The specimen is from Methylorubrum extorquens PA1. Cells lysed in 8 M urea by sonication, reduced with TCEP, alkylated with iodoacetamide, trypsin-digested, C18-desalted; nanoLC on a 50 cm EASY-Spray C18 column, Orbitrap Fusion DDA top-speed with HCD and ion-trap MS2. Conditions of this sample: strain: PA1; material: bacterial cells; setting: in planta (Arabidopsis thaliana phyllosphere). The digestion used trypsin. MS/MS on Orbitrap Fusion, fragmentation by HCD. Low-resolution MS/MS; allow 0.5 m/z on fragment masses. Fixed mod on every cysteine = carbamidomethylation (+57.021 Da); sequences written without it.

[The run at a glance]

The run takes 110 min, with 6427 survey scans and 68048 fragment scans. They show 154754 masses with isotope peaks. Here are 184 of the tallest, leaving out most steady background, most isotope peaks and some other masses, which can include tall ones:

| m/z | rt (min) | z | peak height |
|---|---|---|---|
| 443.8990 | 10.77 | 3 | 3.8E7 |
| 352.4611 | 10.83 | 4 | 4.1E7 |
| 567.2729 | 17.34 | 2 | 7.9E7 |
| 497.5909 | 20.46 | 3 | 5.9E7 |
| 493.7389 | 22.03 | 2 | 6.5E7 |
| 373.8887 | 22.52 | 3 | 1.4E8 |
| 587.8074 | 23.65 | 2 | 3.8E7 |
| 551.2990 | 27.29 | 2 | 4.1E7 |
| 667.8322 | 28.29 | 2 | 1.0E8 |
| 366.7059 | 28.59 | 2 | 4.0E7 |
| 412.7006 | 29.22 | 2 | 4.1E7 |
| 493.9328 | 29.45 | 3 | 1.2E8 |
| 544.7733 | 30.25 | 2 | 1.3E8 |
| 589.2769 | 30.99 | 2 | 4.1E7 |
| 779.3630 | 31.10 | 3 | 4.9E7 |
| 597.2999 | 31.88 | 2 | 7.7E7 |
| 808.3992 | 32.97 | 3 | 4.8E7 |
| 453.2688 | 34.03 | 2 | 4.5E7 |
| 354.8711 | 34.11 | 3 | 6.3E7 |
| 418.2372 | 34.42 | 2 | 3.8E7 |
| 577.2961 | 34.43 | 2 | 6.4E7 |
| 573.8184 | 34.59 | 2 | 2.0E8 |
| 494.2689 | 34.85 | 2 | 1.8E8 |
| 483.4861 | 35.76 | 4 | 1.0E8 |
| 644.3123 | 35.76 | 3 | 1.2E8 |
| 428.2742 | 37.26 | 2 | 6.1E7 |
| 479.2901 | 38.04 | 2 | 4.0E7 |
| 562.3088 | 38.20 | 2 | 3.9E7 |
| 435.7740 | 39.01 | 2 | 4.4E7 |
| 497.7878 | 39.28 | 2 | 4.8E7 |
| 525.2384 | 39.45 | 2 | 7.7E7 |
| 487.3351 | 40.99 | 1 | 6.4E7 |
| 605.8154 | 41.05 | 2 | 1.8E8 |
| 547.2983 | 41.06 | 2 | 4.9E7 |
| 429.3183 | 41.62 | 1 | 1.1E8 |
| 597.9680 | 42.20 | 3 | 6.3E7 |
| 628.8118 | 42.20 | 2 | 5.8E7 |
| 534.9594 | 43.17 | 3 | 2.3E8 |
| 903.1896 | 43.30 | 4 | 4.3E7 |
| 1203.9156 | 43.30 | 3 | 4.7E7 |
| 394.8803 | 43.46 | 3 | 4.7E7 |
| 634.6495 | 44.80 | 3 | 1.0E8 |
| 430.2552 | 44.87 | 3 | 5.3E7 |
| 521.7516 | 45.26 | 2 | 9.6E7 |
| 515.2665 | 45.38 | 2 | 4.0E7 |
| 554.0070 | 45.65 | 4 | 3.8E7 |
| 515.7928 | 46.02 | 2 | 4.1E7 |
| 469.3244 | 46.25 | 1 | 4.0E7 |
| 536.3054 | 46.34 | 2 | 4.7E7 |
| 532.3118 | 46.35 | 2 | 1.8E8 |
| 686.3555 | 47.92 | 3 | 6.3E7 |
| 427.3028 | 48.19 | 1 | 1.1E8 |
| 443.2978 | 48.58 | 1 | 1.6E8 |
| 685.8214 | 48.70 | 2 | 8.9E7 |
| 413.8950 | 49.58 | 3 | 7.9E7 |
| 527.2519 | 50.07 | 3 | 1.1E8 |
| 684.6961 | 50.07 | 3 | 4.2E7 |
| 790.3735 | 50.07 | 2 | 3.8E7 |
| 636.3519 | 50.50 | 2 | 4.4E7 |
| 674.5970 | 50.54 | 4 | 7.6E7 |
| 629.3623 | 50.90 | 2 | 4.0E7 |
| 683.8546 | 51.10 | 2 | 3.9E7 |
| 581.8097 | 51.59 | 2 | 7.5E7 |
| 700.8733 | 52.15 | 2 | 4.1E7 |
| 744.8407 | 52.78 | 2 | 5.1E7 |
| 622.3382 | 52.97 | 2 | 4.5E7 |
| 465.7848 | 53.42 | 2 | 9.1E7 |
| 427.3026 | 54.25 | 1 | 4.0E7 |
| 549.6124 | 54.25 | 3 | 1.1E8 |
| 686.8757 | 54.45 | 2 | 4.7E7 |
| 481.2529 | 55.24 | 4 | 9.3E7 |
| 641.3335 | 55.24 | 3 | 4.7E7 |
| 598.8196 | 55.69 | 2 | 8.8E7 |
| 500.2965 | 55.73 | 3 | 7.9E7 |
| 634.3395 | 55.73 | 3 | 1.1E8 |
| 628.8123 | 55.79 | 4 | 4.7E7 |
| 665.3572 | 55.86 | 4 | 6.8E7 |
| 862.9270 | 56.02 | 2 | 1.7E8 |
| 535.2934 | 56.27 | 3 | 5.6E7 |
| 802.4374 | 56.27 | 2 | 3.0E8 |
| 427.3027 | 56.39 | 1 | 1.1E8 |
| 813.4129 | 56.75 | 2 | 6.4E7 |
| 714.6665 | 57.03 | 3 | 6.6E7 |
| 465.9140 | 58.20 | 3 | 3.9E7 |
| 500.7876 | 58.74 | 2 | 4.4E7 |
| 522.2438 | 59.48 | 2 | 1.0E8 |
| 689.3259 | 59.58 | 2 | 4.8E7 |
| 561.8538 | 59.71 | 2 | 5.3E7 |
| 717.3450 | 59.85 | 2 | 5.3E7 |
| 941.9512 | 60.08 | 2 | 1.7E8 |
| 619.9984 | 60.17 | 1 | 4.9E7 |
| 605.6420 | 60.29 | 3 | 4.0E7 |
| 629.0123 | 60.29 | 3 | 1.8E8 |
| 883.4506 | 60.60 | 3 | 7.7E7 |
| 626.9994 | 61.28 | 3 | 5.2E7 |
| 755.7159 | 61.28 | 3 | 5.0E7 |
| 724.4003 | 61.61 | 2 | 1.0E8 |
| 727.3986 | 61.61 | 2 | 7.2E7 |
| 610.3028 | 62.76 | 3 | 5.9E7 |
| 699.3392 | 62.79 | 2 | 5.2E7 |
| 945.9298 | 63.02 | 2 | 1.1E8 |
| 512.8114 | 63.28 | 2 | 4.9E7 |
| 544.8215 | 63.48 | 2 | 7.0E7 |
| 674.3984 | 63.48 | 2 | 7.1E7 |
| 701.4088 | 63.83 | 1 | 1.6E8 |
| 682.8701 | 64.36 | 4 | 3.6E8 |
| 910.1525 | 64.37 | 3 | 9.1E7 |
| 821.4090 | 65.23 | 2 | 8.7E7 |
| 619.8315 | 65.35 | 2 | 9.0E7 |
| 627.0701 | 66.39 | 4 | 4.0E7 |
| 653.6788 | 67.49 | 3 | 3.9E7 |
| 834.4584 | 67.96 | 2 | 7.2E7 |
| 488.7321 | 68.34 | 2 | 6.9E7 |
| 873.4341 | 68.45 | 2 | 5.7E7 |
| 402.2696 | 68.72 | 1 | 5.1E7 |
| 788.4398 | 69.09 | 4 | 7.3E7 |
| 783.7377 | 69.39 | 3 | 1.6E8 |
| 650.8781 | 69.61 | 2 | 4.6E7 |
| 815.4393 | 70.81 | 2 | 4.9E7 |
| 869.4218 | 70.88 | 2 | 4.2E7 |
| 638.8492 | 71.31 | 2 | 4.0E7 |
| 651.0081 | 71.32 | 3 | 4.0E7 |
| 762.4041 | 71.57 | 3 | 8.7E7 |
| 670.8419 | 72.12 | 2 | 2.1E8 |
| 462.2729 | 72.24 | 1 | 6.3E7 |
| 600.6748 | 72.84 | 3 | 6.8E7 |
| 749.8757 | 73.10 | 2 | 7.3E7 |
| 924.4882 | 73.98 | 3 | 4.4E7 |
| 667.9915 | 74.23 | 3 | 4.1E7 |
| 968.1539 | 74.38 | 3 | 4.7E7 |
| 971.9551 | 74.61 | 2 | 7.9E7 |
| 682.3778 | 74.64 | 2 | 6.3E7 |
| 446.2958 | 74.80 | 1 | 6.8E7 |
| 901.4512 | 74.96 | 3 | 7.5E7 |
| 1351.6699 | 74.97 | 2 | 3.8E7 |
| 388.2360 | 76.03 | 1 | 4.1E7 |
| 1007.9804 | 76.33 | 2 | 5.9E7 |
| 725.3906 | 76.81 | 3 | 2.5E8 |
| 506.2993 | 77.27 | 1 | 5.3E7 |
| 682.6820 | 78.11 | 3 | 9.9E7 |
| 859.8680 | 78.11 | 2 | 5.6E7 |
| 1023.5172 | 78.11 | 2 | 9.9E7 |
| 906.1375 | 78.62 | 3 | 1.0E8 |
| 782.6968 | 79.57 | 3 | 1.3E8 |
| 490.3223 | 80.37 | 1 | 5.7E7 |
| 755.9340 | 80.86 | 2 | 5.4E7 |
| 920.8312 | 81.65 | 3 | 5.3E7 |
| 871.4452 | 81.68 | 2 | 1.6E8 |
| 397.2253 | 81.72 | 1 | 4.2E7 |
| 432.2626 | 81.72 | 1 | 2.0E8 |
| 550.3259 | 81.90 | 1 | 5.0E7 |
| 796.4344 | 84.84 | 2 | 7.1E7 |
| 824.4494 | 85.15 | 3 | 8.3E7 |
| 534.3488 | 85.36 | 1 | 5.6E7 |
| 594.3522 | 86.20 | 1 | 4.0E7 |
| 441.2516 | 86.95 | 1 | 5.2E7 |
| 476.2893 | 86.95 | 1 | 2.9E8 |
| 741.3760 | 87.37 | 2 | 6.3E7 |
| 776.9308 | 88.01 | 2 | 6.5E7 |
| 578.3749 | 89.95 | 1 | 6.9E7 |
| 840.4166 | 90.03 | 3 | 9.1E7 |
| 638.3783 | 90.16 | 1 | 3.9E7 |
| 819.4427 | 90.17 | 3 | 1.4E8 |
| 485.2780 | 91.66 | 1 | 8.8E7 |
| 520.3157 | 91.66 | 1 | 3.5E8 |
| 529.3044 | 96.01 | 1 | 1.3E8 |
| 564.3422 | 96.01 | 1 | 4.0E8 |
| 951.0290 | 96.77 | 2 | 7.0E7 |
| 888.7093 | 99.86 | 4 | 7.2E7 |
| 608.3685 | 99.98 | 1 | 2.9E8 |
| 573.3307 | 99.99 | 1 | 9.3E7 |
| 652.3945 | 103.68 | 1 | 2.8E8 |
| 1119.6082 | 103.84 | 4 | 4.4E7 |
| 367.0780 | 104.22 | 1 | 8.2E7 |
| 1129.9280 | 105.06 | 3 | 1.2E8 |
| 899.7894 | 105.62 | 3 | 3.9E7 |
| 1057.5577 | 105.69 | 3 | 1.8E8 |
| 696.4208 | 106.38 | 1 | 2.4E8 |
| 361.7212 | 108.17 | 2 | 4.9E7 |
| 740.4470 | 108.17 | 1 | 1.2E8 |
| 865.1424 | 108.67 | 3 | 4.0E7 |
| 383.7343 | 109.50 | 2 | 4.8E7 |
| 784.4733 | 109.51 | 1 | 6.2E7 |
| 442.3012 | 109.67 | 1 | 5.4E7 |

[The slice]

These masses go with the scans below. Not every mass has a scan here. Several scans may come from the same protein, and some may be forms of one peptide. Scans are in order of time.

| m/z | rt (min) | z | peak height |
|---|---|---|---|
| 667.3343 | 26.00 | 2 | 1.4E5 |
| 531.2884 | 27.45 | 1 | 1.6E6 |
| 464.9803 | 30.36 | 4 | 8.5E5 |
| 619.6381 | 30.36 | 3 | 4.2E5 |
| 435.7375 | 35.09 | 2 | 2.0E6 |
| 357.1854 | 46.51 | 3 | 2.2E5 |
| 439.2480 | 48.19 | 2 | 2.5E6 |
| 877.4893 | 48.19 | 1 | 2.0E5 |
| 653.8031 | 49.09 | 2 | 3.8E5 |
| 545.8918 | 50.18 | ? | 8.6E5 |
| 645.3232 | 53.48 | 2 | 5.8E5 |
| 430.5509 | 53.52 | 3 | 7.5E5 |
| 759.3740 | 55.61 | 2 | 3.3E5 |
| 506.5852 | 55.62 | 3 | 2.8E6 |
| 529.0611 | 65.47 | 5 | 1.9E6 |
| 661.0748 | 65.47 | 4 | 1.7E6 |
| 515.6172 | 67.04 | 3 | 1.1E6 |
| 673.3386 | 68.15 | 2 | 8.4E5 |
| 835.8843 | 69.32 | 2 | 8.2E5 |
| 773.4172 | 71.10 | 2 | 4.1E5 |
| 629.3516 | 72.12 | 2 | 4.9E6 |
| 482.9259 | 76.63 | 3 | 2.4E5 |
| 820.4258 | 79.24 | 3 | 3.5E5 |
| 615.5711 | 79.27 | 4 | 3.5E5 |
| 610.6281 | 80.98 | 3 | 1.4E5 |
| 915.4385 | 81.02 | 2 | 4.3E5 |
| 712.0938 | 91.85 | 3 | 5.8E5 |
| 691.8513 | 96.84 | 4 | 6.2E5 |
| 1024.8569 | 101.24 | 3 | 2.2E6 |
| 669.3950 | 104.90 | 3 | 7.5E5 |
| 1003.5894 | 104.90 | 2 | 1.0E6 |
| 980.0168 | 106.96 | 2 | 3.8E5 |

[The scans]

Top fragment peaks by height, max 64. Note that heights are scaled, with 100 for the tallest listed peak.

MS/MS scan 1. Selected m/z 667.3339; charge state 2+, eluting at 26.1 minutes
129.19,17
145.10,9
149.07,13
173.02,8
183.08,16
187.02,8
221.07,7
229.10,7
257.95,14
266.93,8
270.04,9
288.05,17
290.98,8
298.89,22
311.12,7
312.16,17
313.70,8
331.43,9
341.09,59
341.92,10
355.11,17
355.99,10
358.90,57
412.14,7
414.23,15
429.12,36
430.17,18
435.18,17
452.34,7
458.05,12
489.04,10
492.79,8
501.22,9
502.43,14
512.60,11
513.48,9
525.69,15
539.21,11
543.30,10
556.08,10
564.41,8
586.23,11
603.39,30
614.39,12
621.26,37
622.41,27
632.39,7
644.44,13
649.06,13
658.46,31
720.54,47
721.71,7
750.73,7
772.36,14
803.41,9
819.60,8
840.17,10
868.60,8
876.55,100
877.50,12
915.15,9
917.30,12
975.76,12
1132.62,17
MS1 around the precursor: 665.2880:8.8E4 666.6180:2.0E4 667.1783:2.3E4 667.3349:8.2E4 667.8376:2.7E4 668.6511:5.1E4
Proposed peptide: AGETVGVVGESGSGK
Match confidence: 0.99
Fragment ions:
- 876.55: y_10
- 341.09: b_4-H2O
- 358.90: b_4
- 720.54: y_8
- 621.26: y_7
- 658.46: precursor-H2O++
- 603.39: y_13++
- 129.19: b_2
- 435.18: y_5
- 257.95: b_3
- 458.05: b_5
- 877.50: y_10 isotope
- 614.39: b_7
- 187.02: y_2-NH3
- 819.60: y_9
- 290.98: y_3
- 564.41: y_6
- 721.71: y_8 isotope
- 311.12: y_7++

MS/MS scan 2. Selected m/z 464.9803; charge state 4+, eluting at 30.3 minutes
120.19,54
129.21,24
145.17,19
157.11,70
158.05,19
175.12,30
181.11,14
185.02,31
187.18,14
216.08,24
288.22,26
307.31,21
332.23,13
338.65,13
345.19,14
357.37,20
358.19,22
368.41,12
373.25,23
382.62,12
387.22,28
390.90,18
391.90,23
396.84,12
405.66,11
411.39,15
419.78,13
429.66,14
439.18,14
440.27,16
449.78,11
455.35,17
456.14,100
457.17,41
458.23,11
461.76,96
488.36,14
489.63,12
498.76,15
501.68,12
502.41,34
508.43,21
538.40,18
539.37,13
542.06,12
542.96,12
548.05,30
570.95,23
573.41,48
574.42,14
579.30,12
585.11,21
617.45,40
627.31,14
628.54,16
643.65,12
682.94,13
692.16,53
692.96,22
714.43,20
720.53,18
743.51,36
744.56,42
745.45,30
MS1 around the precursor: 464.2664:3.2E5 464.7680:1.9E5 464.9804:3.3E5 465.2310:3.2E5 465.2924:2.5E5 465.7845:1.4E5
Proposed peptide: SQSGDPNRHGTFADVIR
Match confidence: 0.99
Fragment ions:
- 461.76: y_12+++
- 157.11: y_1-H2O
- 120.19: F immonium
- 692.16: y_12++
- 573.41: y_5
- 502.41: y_4
- 548.05: y_15+++
- 175.12: y_1
- 387.22: y_3
- 288.22: y_2
- 216.08: b_2
- 508.43: y_9++
- 720.53: y_6
- 411.39: y_7++
- 574.42: y_5 isotope
- 643.65: y_11++

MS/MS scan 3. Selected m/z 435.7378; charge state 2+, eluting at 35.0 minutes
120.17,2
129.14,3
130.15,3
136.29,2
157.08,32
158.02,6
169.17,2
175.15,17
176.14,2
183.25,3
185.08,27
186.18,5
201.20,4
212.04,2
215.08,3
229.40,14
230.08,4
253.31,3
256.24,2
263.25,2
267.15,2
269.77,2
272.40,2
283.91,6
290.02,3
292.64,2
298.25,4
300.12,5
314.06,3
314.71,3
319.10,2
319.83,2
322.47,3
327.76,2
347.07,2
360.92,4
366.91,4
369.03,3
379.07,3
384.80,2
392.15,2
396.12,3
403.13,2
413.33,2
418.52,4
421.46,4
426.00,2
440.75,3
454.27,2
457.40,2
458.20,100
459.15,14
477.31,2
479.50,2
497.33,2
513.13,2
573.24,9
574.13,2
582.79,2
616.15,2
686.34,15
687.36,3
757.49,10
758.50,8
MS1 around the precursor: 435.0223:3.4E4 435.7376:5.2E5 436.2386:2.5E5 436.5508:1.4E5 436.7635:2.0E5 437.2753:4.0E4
Proposed peptide: IALDPADR
Match confidence: 0.99
Fragment ions:
- 458.20: y_4
- 157.08: a_2
- 185.08: b_2
- 175.15: y_1
- 686.34: y_6
- 459.15: y_4 isotope
- 757.49: y_7
- 573.24: y_5
- 298.25: b_3
- 687.36: y_6 isotope
- 574.13: y_5 isotope

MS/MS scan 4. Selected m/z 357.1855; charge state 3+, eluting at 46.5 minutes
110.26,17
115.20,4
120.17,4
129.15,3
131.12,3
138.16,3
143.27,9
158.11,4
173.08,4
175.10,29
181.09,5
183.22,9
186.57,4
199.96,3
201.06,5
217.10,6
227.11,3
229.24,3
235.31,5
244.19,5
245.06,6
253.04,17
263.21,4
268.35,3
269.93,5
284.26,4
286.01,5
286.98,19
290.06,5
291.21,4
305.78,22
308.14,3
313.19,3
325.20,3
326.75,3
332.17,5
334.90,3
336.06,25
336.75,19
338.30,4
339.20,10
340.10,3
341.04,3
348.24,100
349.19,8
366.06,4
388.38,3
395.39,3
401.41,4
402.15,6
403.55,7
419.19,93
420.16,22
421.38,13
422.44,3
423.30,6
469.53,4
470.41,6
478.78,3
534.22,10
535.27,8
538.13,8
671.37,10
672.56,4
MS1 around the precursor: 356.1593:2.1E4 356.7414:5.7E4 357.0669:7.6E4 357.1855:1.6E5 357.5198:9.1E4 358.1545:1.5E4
Proposed peptide: LDGLHDPFR
Match confidence: 0.99
Fragment ions:
- 419.19: y_3
- 175.10: y_1
- 336.06: y_5++
- 420.16: y_3 isotope
- 110.26: H immonium
- 534.22: y_4
- 671.37: y_5
- 120.17: F immonium
- 672.56: y_5 isotope
- 229.24: b_2

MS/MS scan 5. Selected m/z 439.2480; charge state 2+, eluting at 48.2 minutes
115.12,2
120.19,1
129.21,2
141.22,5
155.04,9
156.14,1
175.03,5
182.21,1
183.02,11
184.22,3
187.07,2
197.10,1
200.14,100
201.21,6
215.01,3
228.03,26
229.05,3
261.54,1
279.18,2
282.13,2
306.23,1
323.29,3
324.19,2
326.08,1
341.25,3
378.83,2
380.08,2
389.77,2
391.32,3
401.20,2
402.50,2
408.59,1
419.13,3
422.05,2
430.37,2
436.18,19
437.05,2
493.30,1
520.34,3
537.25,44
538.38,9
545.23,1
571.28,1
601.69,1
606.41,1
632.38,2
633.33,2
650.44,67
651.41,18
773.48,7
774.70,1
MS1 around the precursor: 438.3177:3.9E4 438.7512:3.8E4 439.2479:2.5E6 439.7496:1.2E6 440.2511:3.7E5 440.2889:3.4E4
Proposed peptide: NIITGFGR
Match confidence: 0.99
Fragment ions:
- 200.14: a_2
- 650.44: y_6
- 537.25: y_5
- 228.03: b_2
- 436.18: y_4
- 651.41: y_6 isotope
- 538.38: y_5 isotope
- 175.03: y_1
- 215.01: y_2-NH3
- 419.13: y_4-NH3
- 520.34: y_5-NH3
- 341.25: b_3
- 323.29: b_3-H2O
- 632.38: y_6-H2O
- 437.05: y_4 isotope

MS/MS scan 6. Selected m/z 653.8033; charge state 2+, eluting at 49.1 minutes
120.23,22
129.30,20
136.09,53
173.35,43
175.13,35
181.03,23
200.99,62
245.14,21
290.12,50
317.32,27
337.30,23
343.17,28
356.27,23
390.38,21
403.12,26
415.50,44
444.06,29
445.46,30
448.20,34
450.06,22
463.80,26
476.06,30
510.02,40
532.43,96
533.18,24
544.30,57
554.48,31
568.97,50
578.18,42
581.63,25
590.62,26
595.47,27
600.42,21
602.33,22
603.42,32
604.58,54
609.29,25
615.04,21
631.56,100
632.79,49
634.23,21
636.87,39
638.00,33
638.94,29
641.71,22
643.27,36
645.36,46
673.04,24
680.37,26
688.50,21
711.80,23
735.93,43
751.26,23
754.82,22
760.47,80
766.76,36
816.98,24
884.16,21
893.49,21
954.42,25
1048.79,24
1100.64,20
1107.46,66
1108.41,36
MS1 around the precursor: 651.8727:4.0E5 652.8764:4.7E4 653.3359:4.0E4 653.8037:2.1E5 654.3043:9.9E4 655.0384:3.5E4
Proposed peptide: no peptide assigned

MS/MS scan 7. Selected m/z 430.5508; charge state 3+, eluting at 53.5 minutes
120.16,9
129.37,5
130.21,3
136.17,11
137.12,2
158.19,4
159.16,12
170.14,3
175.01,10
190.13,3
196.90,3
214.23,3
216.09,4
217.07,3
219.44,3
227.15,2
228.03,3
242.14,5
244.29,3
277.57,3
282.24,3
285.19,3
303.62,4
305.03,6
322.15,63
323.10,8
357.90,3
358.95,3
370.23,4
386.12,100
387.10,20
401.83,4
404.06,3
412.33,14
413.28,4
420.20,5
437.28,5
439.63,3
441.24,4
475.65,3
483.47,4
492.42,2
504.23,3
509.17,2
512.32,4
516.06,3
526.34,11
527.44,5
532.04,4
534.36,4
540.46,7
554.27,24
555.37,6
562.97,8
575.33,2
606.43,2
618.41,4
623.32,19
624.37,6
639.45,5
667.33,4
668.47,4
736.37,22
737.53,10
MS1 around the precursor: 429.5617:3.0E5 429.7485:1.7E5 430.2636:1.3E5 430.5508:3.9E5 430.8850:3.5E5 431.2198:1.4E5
Proposed peptide: RDNPALWDFR
Match confidence: 0.99
Fragment ions:
- 386.12: b_3
- 322.15: y_2
- 554.27: b_5
- 736.37: y_5
- 387.10: b_3 isotope
- 623.32: y_4
- 159.16: W immonium
- 175.01: y_1
- 737.53: y_5 isotope
- 120.16: F immonium
- 555.37: b_5 isotope
- 624.37: y_4 isotope
- 420.20: y_3-NH3
- 437.28: y_3
- 667.33: b_6

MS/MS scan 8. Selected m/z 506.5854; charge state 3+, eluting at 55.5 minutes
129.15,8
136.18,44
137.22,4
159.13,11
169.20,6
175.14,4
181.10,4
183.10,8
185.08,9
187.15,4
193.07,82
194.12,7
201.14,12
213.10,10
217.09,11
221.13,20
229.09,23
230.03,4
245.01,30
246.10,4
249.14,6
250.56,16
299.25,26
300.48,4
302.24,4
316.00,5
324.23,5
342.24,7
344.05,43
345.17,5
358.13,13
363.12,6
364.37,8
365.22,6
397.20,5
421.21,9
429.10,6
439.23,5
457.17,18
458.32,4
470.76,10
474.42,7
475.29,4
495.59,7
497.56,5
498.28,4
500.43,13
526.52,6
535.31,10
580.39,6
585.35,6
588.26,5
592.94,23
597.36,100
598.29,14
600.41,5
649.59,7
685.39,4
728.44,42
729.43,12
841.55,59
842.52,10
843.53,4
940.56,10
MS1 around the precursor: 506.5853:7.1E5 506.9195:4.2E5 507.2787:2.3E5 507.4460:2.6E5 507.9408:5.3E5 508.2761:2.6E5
Proposed peptide: GYIDEVIMPHSTR
Match confidence: 0.99
Fragment ions:
- 597.36: y_5
- 193.07: a_2
- 841.55: y_7
- 136.18: Y immonium
- 728.44: y_6
- 299.25: y_5++
- 592.94: y_10++
- 221.13: b_2
- 598.29: y_5 isotope
- 500.43: y_4
- 729.43: y_6 isotope
- 842.52: y_7 isotope
- 470.76: y_8++
- 940.56: y_8
- 535.31: y_9++
- 421.21: y_7++ or a_4
- 649.59: y_11++
- 580.39: y_5-NH3
- 175.14: y_1

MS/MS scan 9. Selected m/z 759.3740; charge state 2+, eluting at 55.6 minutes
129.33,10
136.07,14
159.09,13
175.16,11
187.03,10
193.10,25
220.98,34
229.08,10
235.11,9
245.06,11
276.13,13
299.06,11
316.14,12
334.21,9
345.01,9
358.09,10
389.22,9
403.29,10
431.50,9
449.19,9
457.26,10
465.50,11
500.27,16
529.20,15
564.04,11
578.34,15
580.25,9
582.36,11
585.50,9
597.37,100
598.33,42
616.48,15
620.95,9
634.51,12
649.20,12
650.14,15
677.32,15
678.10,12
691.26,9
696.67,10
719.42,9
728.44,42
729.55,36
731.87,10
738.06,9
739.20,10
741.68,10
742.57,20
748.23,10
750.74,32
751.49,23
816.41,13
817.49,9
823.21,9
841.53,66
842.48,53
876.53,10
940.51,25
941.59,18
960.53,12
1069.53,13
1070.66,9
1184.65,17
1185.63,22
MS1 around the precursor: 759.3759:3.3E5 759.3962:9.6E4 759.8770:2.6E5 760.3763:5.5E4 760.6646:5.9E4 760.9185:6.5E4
Same neutral mass as scan 8, in a different charge state and at about the same time. Shared peaks include that scan's b_2, y_1, y_4, y_5, y_6, y_7 and y_8.
Proposed peptide: GYIDEVIMPHSTR
Match confidence: 0.99
Fragment ions:
- 597.37: y_5
- 841.53: y_7
- 598.33: y_5 isotope
- 728.44: y_6
- 220.98: b_2
- 750.74: precursor-H2O++
- 193.10: a_2
- 940.51: y_8
- 941.59: y_8 isotope
- 1184.65: y_10
- 500.27: y_4
- 578.34: b_5
- 677.32: b_6
- 136.07: Y immonium
- 276.13: y_2
- 1069.53: y_9
- 316.14: b_3-H2O
- 175.16: y_1
- 1070.66: y_9 isotope
- 334.21: b_3
- 449.19: b_4
- 580.25: y_5-NH3

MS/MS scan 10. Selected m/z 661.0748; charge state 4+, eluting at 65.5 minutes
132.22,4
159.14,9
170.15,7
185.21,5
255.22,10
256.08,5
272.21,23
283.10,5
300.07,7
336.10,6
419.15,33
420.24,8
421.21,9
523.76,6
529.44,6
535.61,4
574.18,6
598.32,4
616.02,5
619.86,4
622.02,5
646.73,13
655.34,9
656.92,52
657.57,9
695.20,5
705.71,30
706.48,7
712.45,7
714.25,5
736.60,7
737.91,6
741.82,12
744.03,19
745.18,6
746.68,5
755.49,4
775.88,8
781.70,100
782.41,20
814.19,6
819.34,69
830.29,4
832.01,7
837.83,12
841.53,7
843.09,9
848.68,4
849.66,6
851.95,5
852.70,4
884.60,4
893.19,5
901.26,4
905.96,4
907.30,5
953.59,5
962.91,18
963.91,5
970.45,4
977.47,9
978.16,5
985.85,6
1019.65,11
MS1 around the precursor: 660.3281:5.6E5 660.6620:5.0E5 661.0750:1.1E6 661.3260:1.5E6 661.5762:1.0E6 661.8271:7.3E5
Proposed peptide: WLIDSRDENTGERLDGLHDPFR
Match confidence: 0.98
Fragment ions:
- 781.70: y_20+++
- 819.34: y_21+++
- 656.92: precursor-H2O++++
- 419.15: y_3
- 705.71: y_18+++
- 272.21: a_2
- 744.03: y_19+++
- 741.82: b_19+++
- 159.14: W immonium
- 977.47: b_17-NH3++ or b_17-H2O++
- 421.21: y_7++
- 420.24: y_3 isotope
- 841.53: y_7
- 300.07: b_2

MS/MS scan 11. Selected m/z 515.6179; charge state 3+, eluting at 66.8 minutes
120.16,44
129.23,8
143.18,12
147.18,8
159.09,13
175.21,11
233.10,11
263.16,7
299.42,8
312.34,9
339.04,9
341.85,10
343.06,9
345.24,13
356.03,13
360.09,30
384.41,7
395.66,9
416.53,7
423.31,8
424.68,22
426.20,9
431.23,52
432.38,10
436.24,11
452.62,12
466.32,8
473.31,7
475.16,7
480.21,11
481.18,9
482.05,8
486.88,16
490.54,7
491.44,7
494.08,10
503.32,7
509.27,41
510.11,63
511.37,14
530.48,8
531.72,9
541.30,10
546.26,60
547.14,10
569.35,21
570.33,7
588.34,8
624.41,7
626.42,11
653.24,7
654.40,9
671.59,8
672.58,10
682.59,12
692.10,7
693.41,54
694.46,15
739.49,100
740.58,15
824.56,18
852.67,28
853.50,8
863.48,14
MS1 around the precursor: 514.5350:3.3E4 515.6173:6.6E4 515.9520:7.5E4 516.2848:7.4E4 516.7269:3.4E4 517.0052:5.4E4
Proposed peptide: MRAPIIGIFDAGGAR
Match confidence: 0.99
Fragment ions:
- 739.49: b_7
- 546.26: y_6
- 693.41: y_7
- 431.23: y_5
- 120.16: F immonium
- 852.67: b_8
- 569.35: b_5
- 694.46: y_7 isotope
- 740.58: b_7 isotope
- 863.48: y_9
- 682.59: b_6
- 175.21: y_1
- 341.85: b_6++
- 547.14: y_6 isotope
- 853.50: b_8 isotope
- 423.31: y_9-H2O++
- 570.33: b_5 isotope
- 491.44: b_9-H2O++

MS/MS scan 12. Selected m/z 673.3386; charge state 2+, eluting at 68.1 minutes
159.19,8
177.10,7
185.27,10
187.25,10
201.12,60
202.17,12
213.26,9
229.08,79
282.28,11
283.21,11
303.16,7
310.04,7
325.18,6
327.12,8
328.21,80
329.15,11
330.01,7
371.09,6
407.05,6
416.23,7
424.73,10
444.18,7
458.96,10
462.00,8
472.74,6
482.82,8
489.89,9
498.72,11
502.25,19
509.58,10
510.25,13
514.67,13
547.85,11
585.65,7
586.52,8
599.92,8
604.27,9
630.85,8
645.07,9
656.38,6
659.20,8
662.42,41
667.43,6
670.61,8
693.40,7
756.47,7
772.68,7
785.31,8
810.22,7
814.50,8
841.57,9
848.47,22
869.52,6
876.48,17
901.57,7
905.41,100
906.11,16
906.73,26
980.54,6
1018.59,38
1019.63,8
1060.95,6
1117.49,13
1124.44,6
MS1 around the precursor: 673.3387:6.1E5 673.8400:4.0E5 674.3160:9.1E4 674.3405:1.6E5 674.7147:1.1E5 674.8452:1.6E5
Proposed peptide: DIVLGWCAQGAR
Match confidence: 0.99
Fragment ions:
- 905.41: y_8
- 328.21: b_3
- 229.08: b_2
- 201.12: a_2
- 662.42: y_6
- 1018.59: y_9
- 848.47: y_7
- 502.25: y_5
- 1117.49: y_10
- 510.25: y_9++
- 424.73: y_7++
- 1019.63: y_9 isotope
- 159.19: W immonium
- 303.16: y_3
- 656.38: a_6

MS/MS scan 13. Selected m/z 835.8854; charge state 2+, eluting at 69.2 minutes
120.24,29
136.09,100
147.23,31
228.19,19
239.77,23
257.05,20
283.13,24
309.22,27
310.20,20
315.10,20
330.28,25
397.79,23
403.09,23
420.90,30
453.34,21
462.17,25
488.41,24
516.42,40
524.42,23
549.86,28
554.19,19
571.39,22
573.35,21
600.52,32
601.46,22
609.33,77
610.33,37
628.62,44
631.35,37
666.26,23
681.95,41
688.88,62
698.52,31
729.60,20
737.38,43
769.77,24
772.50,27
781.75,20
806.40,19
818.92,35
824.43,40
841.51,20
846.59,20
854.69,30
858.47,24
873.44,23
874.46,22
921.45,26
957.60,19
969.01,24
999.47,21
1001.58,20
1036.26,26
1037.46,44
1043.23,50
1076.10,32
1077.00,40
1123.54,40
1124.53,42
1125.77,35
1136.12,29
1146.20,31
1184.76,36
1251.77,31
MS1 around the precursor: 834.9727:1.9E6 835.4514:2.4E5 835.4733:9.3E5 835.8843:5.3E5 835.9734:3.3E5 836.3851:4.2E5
Proposed peptide: AGYQQSYTYFTWR
Match confidence: 0.99
Fragment ions:
- 136.09: Y immonium
- 609.33: y_4
- 1123.54: y_8
- 610.33: y_4 isotope
- 1251.77: y_9
- 120.24: F immonium
- 772.50: y_5
- 1036.26: y_7
- 462.17: y_3
- 873.44: y_6
- 403.09: b_4-NH3

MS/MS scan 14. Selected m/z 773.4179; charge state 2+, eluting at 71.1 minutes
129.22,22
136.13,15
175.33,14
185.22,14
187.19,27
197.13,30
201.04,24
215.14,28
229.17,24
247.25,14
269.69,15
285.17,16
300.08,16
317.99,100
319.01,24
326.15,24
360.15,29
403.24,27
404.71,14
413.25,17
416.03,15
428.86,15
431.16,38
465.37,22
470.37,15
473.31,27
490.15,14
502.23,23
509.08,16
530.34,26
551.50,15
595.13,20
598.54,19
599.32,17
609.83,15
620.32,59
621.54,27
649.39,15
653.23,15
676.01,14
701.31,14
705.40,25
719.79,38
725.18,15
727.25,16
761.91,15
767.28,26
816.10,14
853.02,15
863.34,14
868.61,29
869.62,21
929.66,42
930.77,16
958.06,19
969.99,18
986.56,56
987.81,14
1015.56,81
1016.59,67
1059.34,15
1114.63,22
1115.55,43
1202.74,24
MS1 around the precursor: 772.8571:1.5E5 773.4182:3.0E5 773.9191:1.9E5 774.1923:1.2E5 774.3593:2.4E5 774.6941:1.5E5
Proposed peptide: LTESEGPIVFLGQR
Match confidence: 0.99
Fragment ions:
- 620.32: y_5
- 986.56: y_9
- 1115.55: y_10
- 929.66: y_8
- 431.16: b_4
- 197.13: b_2-H2O
- 360.15: y_3
- 215.14: b_2
- 473.31: y_4
- 187.19: a_2
- 403.24: a_4
- 326.15: b_3-H2O
- 1202.74: y_11
- 465.37: y_8++
- 413.25: b_4-H2O
- 285.17: y_2-H2O
- 930.77: y_8 isotope
- 701.31: y_6-H2O

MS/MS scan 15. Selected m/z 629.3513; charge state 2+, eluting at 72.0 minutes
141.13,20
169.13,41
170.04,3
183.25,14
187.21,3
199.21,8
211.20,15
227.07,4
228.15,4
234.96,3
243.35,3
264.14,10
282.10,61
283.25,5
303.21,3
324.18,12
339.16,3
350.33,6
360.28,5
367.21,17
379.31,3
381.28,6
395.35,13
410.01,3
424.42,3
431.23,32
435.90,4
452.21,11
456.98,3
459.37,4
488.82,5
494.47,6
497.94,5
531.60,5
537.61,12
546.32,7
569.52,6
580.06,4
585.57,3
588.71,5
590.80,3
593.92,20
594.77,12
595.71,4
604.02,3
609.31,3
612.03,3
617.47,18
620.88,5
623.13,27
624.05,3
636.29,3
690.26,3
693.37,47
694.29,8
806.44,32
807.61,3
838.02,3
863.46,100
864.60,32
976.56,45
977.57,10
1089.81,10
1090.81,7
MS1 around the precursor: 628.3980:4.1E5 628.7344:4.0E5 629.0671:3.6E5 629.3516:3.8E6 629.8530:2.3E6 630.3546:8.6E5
Relative to scan 11, this peptide measures about 287.14 Da lighter. The peaks in common include that scan's y_5, y_6, y_7 and y_9. Moved by the same mass: that scan's b_5 to 282.10 (b_3 here), b_6 to 395.35 (b_4 here), b_7 to 452.21 (b_5 here).
Proposed peptide: APIIGIFDAGGAR
Match confidence: 0.99
Fragment ions:
- 863.46: y_9
- 282.10: b_3
- 693.37: y_7
- 976.56: y_10
- 169.13: b_2
- 431.23: y_5
- 806.44: y_8
- 864.60: y_9 isotope
- 141.13: a_2
- 593.92: y_12++
- 367.21: a_4
- 395.35: b_4
- 452.21: b_5
- 1089.81: y_11
- 264.14: b_3-H2O
- 977.57: y_10 isotope
- 694.29: y_7 isotope
- 1090.81: y_11 isotope
- 546.32: y_6
- 360.28: y_4
- 488.82: y_10++
- 807.61: y_8 isotope
- 303.21: y_3

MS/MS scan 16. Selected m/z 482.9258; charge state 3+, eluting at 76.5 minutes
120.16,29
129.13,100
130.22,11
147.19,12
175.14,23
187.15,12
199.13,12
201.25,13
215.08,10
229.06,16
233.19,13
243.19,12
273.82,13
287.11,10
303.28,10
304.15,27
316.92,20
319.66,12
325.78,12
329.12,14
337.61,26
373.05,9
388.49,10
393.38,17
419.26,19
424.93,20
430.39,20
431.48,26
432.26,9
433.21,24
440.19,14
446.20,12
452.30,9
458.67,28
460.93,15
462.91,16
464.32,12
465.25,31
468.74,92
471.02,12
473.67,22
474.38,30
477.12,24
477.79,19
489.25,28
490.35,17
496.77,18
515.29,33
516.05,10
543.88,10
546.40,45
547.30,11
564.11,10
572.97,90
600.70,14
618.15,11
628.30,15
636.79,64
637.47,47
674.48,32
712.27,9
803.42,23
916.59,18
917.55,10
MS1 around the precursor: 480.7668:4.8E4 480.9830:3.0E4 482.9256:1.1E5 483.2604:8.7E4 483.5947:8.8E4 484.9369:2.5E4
Proposed peptide: MK(+43.01)DILEKLEER
Match confidence: 0.60
Lower-ranked matches: (+43.01)-MKDILEKLEER (prob. 0.25); other (prob. 0.15)
Fragment ions, taking the likeliest candidate:
- 572.97: y_9++
- 636.79: b_10++
- 546.40: y_4
- 515.29: y_8++
- 674.48: y_5
- 304.15: y_2
- 477.12: precursor-H2O+++
- 433.21: y_3
- 803.42: y_6
- 175.14: y_1
- 916.59: y_7
- 273.82: y_4++
- 547.30: y_4 isotope
- 917.55: y_7 isotope
- 287.11: y_2-NH3

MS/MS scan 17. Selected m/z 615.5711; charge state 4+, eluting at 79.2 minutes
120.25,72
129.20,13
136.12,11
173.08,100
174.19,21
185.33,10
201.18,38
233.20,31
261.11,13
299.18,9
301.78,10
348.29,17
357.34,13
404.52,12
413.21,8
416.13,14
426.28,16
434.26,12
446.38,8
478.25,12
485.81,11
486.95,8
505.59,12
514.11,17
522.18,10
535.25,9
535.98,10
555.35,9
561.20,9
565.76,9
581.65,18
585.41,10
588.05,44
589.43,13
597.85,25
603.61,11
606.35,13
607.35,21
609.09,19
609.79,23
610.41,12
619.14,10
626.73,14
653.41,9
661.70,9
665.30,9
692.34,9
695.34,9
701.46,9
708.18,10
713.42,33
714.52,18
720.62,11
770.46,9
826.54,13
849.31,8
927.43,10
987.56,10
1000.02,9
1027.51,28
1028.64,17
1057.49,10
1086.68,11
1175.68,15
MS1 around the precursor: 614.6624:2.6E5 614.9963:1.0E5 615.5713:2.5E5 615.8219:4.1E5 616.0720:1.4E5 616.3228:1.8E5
Proposed peptide: TVFLFSKDFTVFGGSLSEAHAAK
Match confidence: 0.99
Fragment ions:
- 173.08: a_2
- 120.25: F immonium
- 588.05: y_12++
- 201.18: b_2
- 713.42: y_7
- 1027.51: y_11
- 714.52: y_7 isotope
- 348.29: b_3
- 1028.64: y_11 isotope
- 426.28: y_4
- 129.20: y_1-H2O
- 357.34: y_7++
- 826.54: y_8
- 485.81: y_10++
- 1000.02: y_19++
- 695.34: b_6 or y_7-H2O

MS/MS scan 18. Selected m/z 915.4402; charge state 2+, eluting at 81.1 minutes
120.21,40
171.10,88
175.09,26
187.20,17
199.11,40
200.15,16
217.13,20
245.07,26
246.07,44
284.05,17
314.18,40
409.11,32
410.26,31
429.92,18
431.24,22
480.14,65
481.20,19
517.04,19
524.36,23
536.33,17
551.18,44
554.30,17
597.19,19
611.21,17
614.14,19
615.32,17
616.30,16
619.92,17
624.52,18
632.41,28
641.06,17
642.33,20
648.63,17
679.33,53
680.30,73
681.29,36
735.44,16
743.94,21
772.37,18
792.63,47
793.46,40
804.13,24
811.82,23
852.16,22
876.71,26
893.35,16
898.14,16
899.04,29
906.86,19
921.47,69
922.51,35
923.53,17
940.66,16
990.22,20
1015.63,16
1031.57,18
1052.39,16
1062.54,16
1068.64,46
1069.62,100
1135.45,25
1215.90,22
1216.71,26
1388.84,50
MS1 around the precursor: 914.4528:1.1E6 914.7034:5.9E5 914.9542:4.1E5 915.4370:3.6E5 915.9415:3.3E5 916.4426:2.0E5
Proposed peptide: VVDEGDFFEIQAAYAR
Match confidence: 0.99
Fragment ions:
- 171.10: a_2
- 921.47: y_8
- 480.14: y_4
- 679.33: y_6
- 792.63: y_7
- 1068.64: y_9
- 246.07: y_2
- 551.18: y_5
- 120.21: F immonium
- 199.11: b_2
- 314.18: b_3
- 922.51: y_8 isotope
- 409.11: y_3
- 175.09: y_1
- 597.19: b_6-H2O
- 481.20: y_4 isotope

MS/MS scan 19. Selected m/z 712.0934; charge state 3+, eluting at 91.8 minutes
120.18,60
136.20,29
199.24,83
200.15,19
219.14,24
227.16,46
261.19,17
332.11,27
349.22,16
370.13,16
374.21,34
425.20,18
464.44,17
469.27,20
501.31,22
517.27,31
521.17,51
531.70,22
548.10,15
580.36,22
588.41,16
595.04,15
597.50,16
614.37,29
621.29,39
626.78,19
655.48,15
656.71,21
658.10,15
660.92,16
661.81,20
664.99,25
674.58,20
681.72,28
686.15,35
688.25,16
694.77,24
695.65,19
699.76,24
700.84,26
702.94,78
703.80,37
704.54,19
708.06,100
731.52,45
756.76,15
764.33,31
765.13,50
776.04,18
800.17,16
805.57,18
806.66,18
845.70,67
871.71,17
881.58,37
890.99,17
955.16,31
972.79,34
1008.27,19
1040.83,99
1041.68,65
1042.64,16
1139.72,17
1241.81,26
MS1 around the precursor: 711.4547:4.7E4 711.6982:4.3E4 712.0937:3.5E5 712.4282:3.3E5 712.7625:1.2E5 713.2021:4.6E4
Proposed peptide: LLFAYSQATVPLVTIITRK
Match confidence: 0.99
Fragment ions:
- 1040.83: y_9
- 199.24: a_2
- 845.70: y_15++
- 1041.68: y_9 isotope
- 120.18: F immonium
- 521.17: y_9++
- 227.16: b_2
- 731.52: y_6
- 621.29: y_11++
- 374.21: b_3
- 517.27: y_4
- 764.33: y_14++
- 136.20: Y immonium
- 580.36: a_5
- 656.71: y_12++
- 674.58: y_18+++
- 1139.72: y_10
- 548.10: b_10++

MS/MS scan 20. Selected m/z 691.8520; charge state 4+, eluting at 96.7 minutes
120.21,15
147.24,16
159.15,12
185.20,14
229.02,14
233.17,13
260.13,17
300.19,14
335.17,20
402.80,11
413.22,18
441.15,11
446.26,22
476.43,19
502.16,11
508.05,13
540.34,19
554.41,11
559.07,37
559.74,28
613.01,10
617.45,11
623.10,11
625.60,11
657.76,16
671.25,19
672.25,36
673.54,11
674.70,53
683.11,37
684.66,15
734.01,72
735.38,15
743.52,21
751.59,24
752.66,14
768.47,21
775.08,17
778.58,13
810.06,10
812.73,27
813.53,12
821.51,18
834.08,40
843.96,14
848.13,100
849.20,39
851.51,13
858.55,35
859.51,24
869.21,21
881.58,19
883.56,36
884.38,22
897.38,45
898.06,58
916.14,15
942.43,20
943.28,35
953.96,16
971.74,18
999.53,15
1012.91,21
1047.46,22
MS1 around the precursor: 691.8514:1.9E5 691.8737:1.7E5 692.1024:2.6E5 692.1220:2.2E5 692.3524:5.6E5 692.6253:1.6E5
Proposed peptide: IDTYRVDRDDCGPMVLDALLWIK
Match confidence: 0.99
Fragment ions:
- 848.13: b_14++
- 734.01: b_12++
- 674.70: b_17+++
- 897.38: b_15++
- 672.25: y_5
- 858.55: y_7
- 812.73: y_20+++
- 859.51: y_7 isotope
- 1047.46: b_18++
- 446.26: y_3
- 743.52: y_6
- 971.74: y_8
- 260.13: y_2
- 953.96: b_16++
- 147.24: y_1
- 229.02: b_2
- 159.15: W immonium
- 625.60: b_10++

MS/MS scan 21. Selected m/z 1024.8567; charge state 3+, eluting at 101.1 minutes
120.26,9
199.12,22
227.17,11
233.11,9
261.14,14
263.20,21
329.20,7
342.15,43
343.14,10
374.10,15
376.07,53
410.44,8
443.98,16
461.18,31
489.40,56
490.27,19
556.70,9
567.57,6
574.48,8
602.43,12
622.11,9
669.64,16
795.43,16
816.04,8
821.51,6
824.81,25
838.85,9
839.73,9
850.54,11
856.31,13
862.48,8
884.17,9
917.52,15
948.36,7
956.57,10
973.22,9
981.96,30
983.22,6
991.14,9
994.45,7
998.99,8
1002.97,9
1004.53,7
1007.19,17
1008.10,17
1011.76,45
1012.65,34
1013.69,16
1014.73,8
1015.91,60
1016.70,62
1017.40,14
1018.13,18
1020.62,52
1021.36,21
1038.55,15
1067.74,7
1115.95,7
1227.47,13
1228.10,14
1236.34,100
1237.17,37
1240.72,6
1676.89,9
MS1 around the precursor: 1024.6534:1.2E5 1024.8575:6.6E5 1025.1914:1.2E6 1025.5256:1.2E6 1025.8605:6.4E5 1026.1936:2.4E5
Proposed peptide: LLDFLPANNIEGVPEIESFDDVNRLDK
Match confidence: 0.90
Fragment ions:
- 1236.34: y_22++
- 489.40: b_4
- 342.15: b_3
- 461.18: a_4
- 981.96: y_17++
- 824.81: y_22+++
- 199.12: a_2
- 490.27: b_4 isotope
- 669.64: y_11++
- 602.43: b_5
- 227.17: b_2
- 956.57: y_8-H2O
- 1676.89: y_14
- 838.85: y_14++
- 120.26: F immonium
- 862.48: y_23+++
- 1240.72: b_11

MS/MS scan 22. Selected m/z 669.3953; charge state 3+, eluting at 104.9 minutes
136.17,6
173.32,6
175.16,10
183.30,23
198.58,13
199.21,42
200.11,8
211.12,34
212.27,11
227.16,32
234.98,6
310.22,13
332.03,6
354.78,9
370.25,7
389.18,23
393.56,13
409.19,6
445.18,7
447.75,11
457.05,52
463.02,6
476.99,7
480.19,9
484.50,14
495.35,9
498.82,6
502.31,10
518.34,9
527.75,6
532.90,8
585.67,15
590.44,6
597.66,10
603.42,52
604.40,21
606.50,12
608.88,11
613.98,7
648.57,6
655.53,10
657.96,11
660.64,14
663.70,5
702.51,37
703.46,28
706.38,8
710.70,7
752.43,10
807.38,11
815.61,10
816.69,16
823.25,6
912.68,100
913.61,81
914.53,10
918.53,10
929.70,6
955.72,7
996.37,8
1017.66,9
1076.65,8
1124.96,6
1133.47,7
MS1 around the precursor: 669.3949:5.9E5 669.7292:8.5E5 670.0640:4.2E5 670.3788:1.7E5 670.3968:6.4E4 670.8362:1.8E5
Relative to scan 19, the neutral mass is about 128.09 Da lighter. Shared peaks include scan 19's b_2. Shifted by that mass, divided by the ion's charge: scan 19's y_4 to 389.18 (y_3 here), y_6 to 603.42 (y_5 here), y_9 to 912.68 (y_8 here), y_9++ to 457.05 (y_8++ here).
Proposed peptide: LLFAYSQATVPLVTIITR
Match confidence: 0.99
Fragment ions:
- 912.68: y_8
- 457.05: y_8++
- 603.42: y_5
- 199.21: a_2
- 702.51: y_6
- 227.16: b_2
- 389.18: y_3
- 604.40: y_5 isotope
- 484.50: y_4-H2O
- 502.31: y_4
- 815.61: y_7
- 175.16: y_1
- 1076.65: b_10-H2O
- 445.18: b_4
- 590.44: b_5-H2O
- 136.17: Y immonium
- 663.70: precursor-H2O+++

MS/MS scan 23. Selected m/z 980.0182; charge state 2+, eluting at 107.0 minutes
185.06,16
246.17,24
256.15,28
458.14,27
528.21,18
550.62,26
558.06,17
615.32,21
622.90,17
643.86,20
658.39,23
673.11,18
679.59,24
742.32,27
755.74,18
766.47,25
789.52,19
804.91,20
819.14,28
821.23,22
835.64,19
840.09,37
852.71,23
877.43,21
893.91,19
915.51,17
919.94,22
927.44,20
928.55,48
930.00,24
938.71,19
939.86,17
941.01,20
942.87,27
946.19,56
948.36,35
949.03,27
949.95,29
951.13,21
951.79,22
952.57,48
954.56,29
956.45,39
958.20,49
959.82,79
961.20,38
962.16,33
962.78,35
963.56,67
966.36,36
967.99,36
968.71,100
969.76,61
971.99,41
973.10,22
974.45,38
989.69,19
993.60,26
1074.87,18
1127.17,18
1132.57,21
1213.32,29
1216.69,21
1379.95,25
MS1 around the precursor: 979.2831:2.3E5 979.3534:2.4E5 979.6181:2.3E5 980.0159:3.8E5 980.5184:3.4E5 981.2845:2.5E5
Proposed peptide: no confident match

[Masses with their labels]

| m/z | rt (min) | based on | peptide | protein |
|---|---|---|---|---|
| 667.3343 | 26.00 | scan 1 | AGETVGVVGESGSGK | ABC transporter related (B7KXI2) |
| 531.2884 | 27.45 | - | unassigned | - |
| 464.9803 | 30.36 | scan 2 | SQSGDPNRHGTFADVIR | glgE |
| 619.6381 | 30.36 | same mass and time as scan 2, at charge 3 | SQSGDPNRHGTFADVIR | glgE |
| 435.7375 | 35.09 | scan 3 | IALDPADR | glgE |
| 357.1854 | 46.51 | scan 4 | LDGLHDPFR | sdhB |
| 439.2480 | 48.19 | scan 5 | NIITGFGR | Propionyl-CoA carboxylase beta chain (A0A1S1P9U8) |
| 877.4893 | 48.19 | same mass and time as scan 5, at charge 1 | NIITGFGR | Propionyl-CoA carboxylase beta chain (A0A1S1P9U8) |
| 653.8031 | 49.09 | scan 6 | unassigned | - |
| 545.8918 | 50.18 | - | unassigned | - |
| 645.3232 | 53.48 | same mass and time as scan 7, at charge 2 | RDNPALWDFR | glgE |
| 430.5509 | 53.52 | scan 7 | RDNPALWDFR | glgE |
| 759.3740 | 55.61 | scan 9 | GYIDEVIMPHSTR | Propionyl-CoA carboxylase beta chain (A0A1S1P9U8) |
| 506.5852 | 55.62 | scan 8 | GYIDEVIMPHSTR | Propionyl-CoA carboxylase beta chain (A0A1S1P9U8) |
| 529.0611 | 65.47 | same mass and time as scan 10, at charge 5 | WLIDSRDENTGERLDGLHDPFR | sdhB |
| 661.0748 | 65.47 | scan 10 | WLIDSRDENTGERLDGLHDPFR | sdhB |
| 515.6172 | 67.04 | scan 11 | MRAPIIGIFDAGGAR | Propionyl-CoA carboxylase beta chain (A0A1S1P9U8) |
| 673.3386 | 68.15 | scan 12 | DIVLGWCAQGAR | glgE |
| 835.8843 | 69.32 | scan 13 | AGYQQSYTYFTWR | glgE |
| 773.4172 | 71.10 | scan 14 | LTESEGPIVFLGQR | ABC transporter related (B7KXI2) |
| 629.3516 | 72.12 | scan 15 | APIIGIFDAGGAR | Propionyl-CoA carboxylase beta chain (A0A1S1P9U8) |
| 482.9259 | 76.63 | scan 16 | MK(+43.01)DILEKLEER (site uncertain) | Propionyl-CoA carboxylase beta chain (A0A1S1P9U8) |
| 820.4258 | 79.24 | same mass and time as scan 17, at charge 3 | TVFLFSKDFTVFGGSLSEAHAAK | Propionyl-CoA carboxylase beta chain (A0A1S1P9U8) |
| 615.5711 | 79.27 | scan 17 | TVFLFSKDFTVFGGSLSEAHAAK | Propionyl-CoA carboxylase beta chain (A0A1S1P9U8) |
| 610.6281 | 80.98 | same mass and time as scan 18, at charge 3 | VVDEGDFFEIQAAYAR | Propionyl-CoA carboxylase beta chain (A0A1S1P9U8) |
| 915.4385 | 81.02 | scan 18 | VVDEGDFFEIQAAYAR | Propionyl-CoA carboxylase beta chain (A0A1S1P9U8) |
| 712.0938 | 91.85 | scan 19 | LLFAYSQATVPLVTIITRK | Propionyl-CoA carboxylase beta chain (A0A1S1P9U8) |
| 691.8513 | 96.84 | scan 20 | IDTYRVDRDDCGPMVLDALLWIK | sdhB |
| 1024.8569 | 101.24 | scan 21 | LLDFLPANNIEGVPEIESFDDVNRLDK | Propionyl-CoA carboxylase beta chain (A0A1S1P9U8) |
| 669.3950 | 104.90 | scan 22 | LLFAYSQATVPLVTIITR | Propionyl-CoA carboxylase beta chain (A0A1S1P9U8) |
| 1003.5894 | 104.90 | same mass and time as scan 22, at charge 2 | LLFAYSQATVPLVTIITR | Propionyl-CoA carboxylase beta chain (A0A1S1P9U8) |
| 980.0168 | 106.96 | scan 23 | unassigned | - |

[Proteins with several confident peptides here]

- Scans 1 and 14: 2 peptides of ABC transporter related (Mchl_2209, B7KXI2, Methylorubrum extorquens). These scans cover residues 310-324 and 334-347 of its 542 residues.
- Scans 2, 3, 7, 12 and 13: 5 peptides of Alpha-1,4-glucan:maltose-1-phosphate maltosyltransferase (glgE, B7KQL4, Methylorubrum extorquens). These scans cover residues 680-696, 838-849, 897-909, 1019-1028 and 1105-1112 of its 1124 residues.
- Scans 4, 10 and 20: 3 peptides of Succinate dehydrogenase iron-sulfur subunit (sdhB, Q84FZ2, Methylorubrum extorquens). These scans cover residues 45-67 and 217-238 of its 274 residues.
- Scans 5, 8, 9, 11, 15, 16, 17, 18, 19, 21 and 22: 10 peptides of Propionyl-CoA carboxylase beta chain (BK022_03445, A0A1S1P9U8, Methylorubrum extorquens). These scans cover residues 1-11, 85-107, 118-132, 241-267, 290-313, 382-400 and 471-483 of its 510 residues.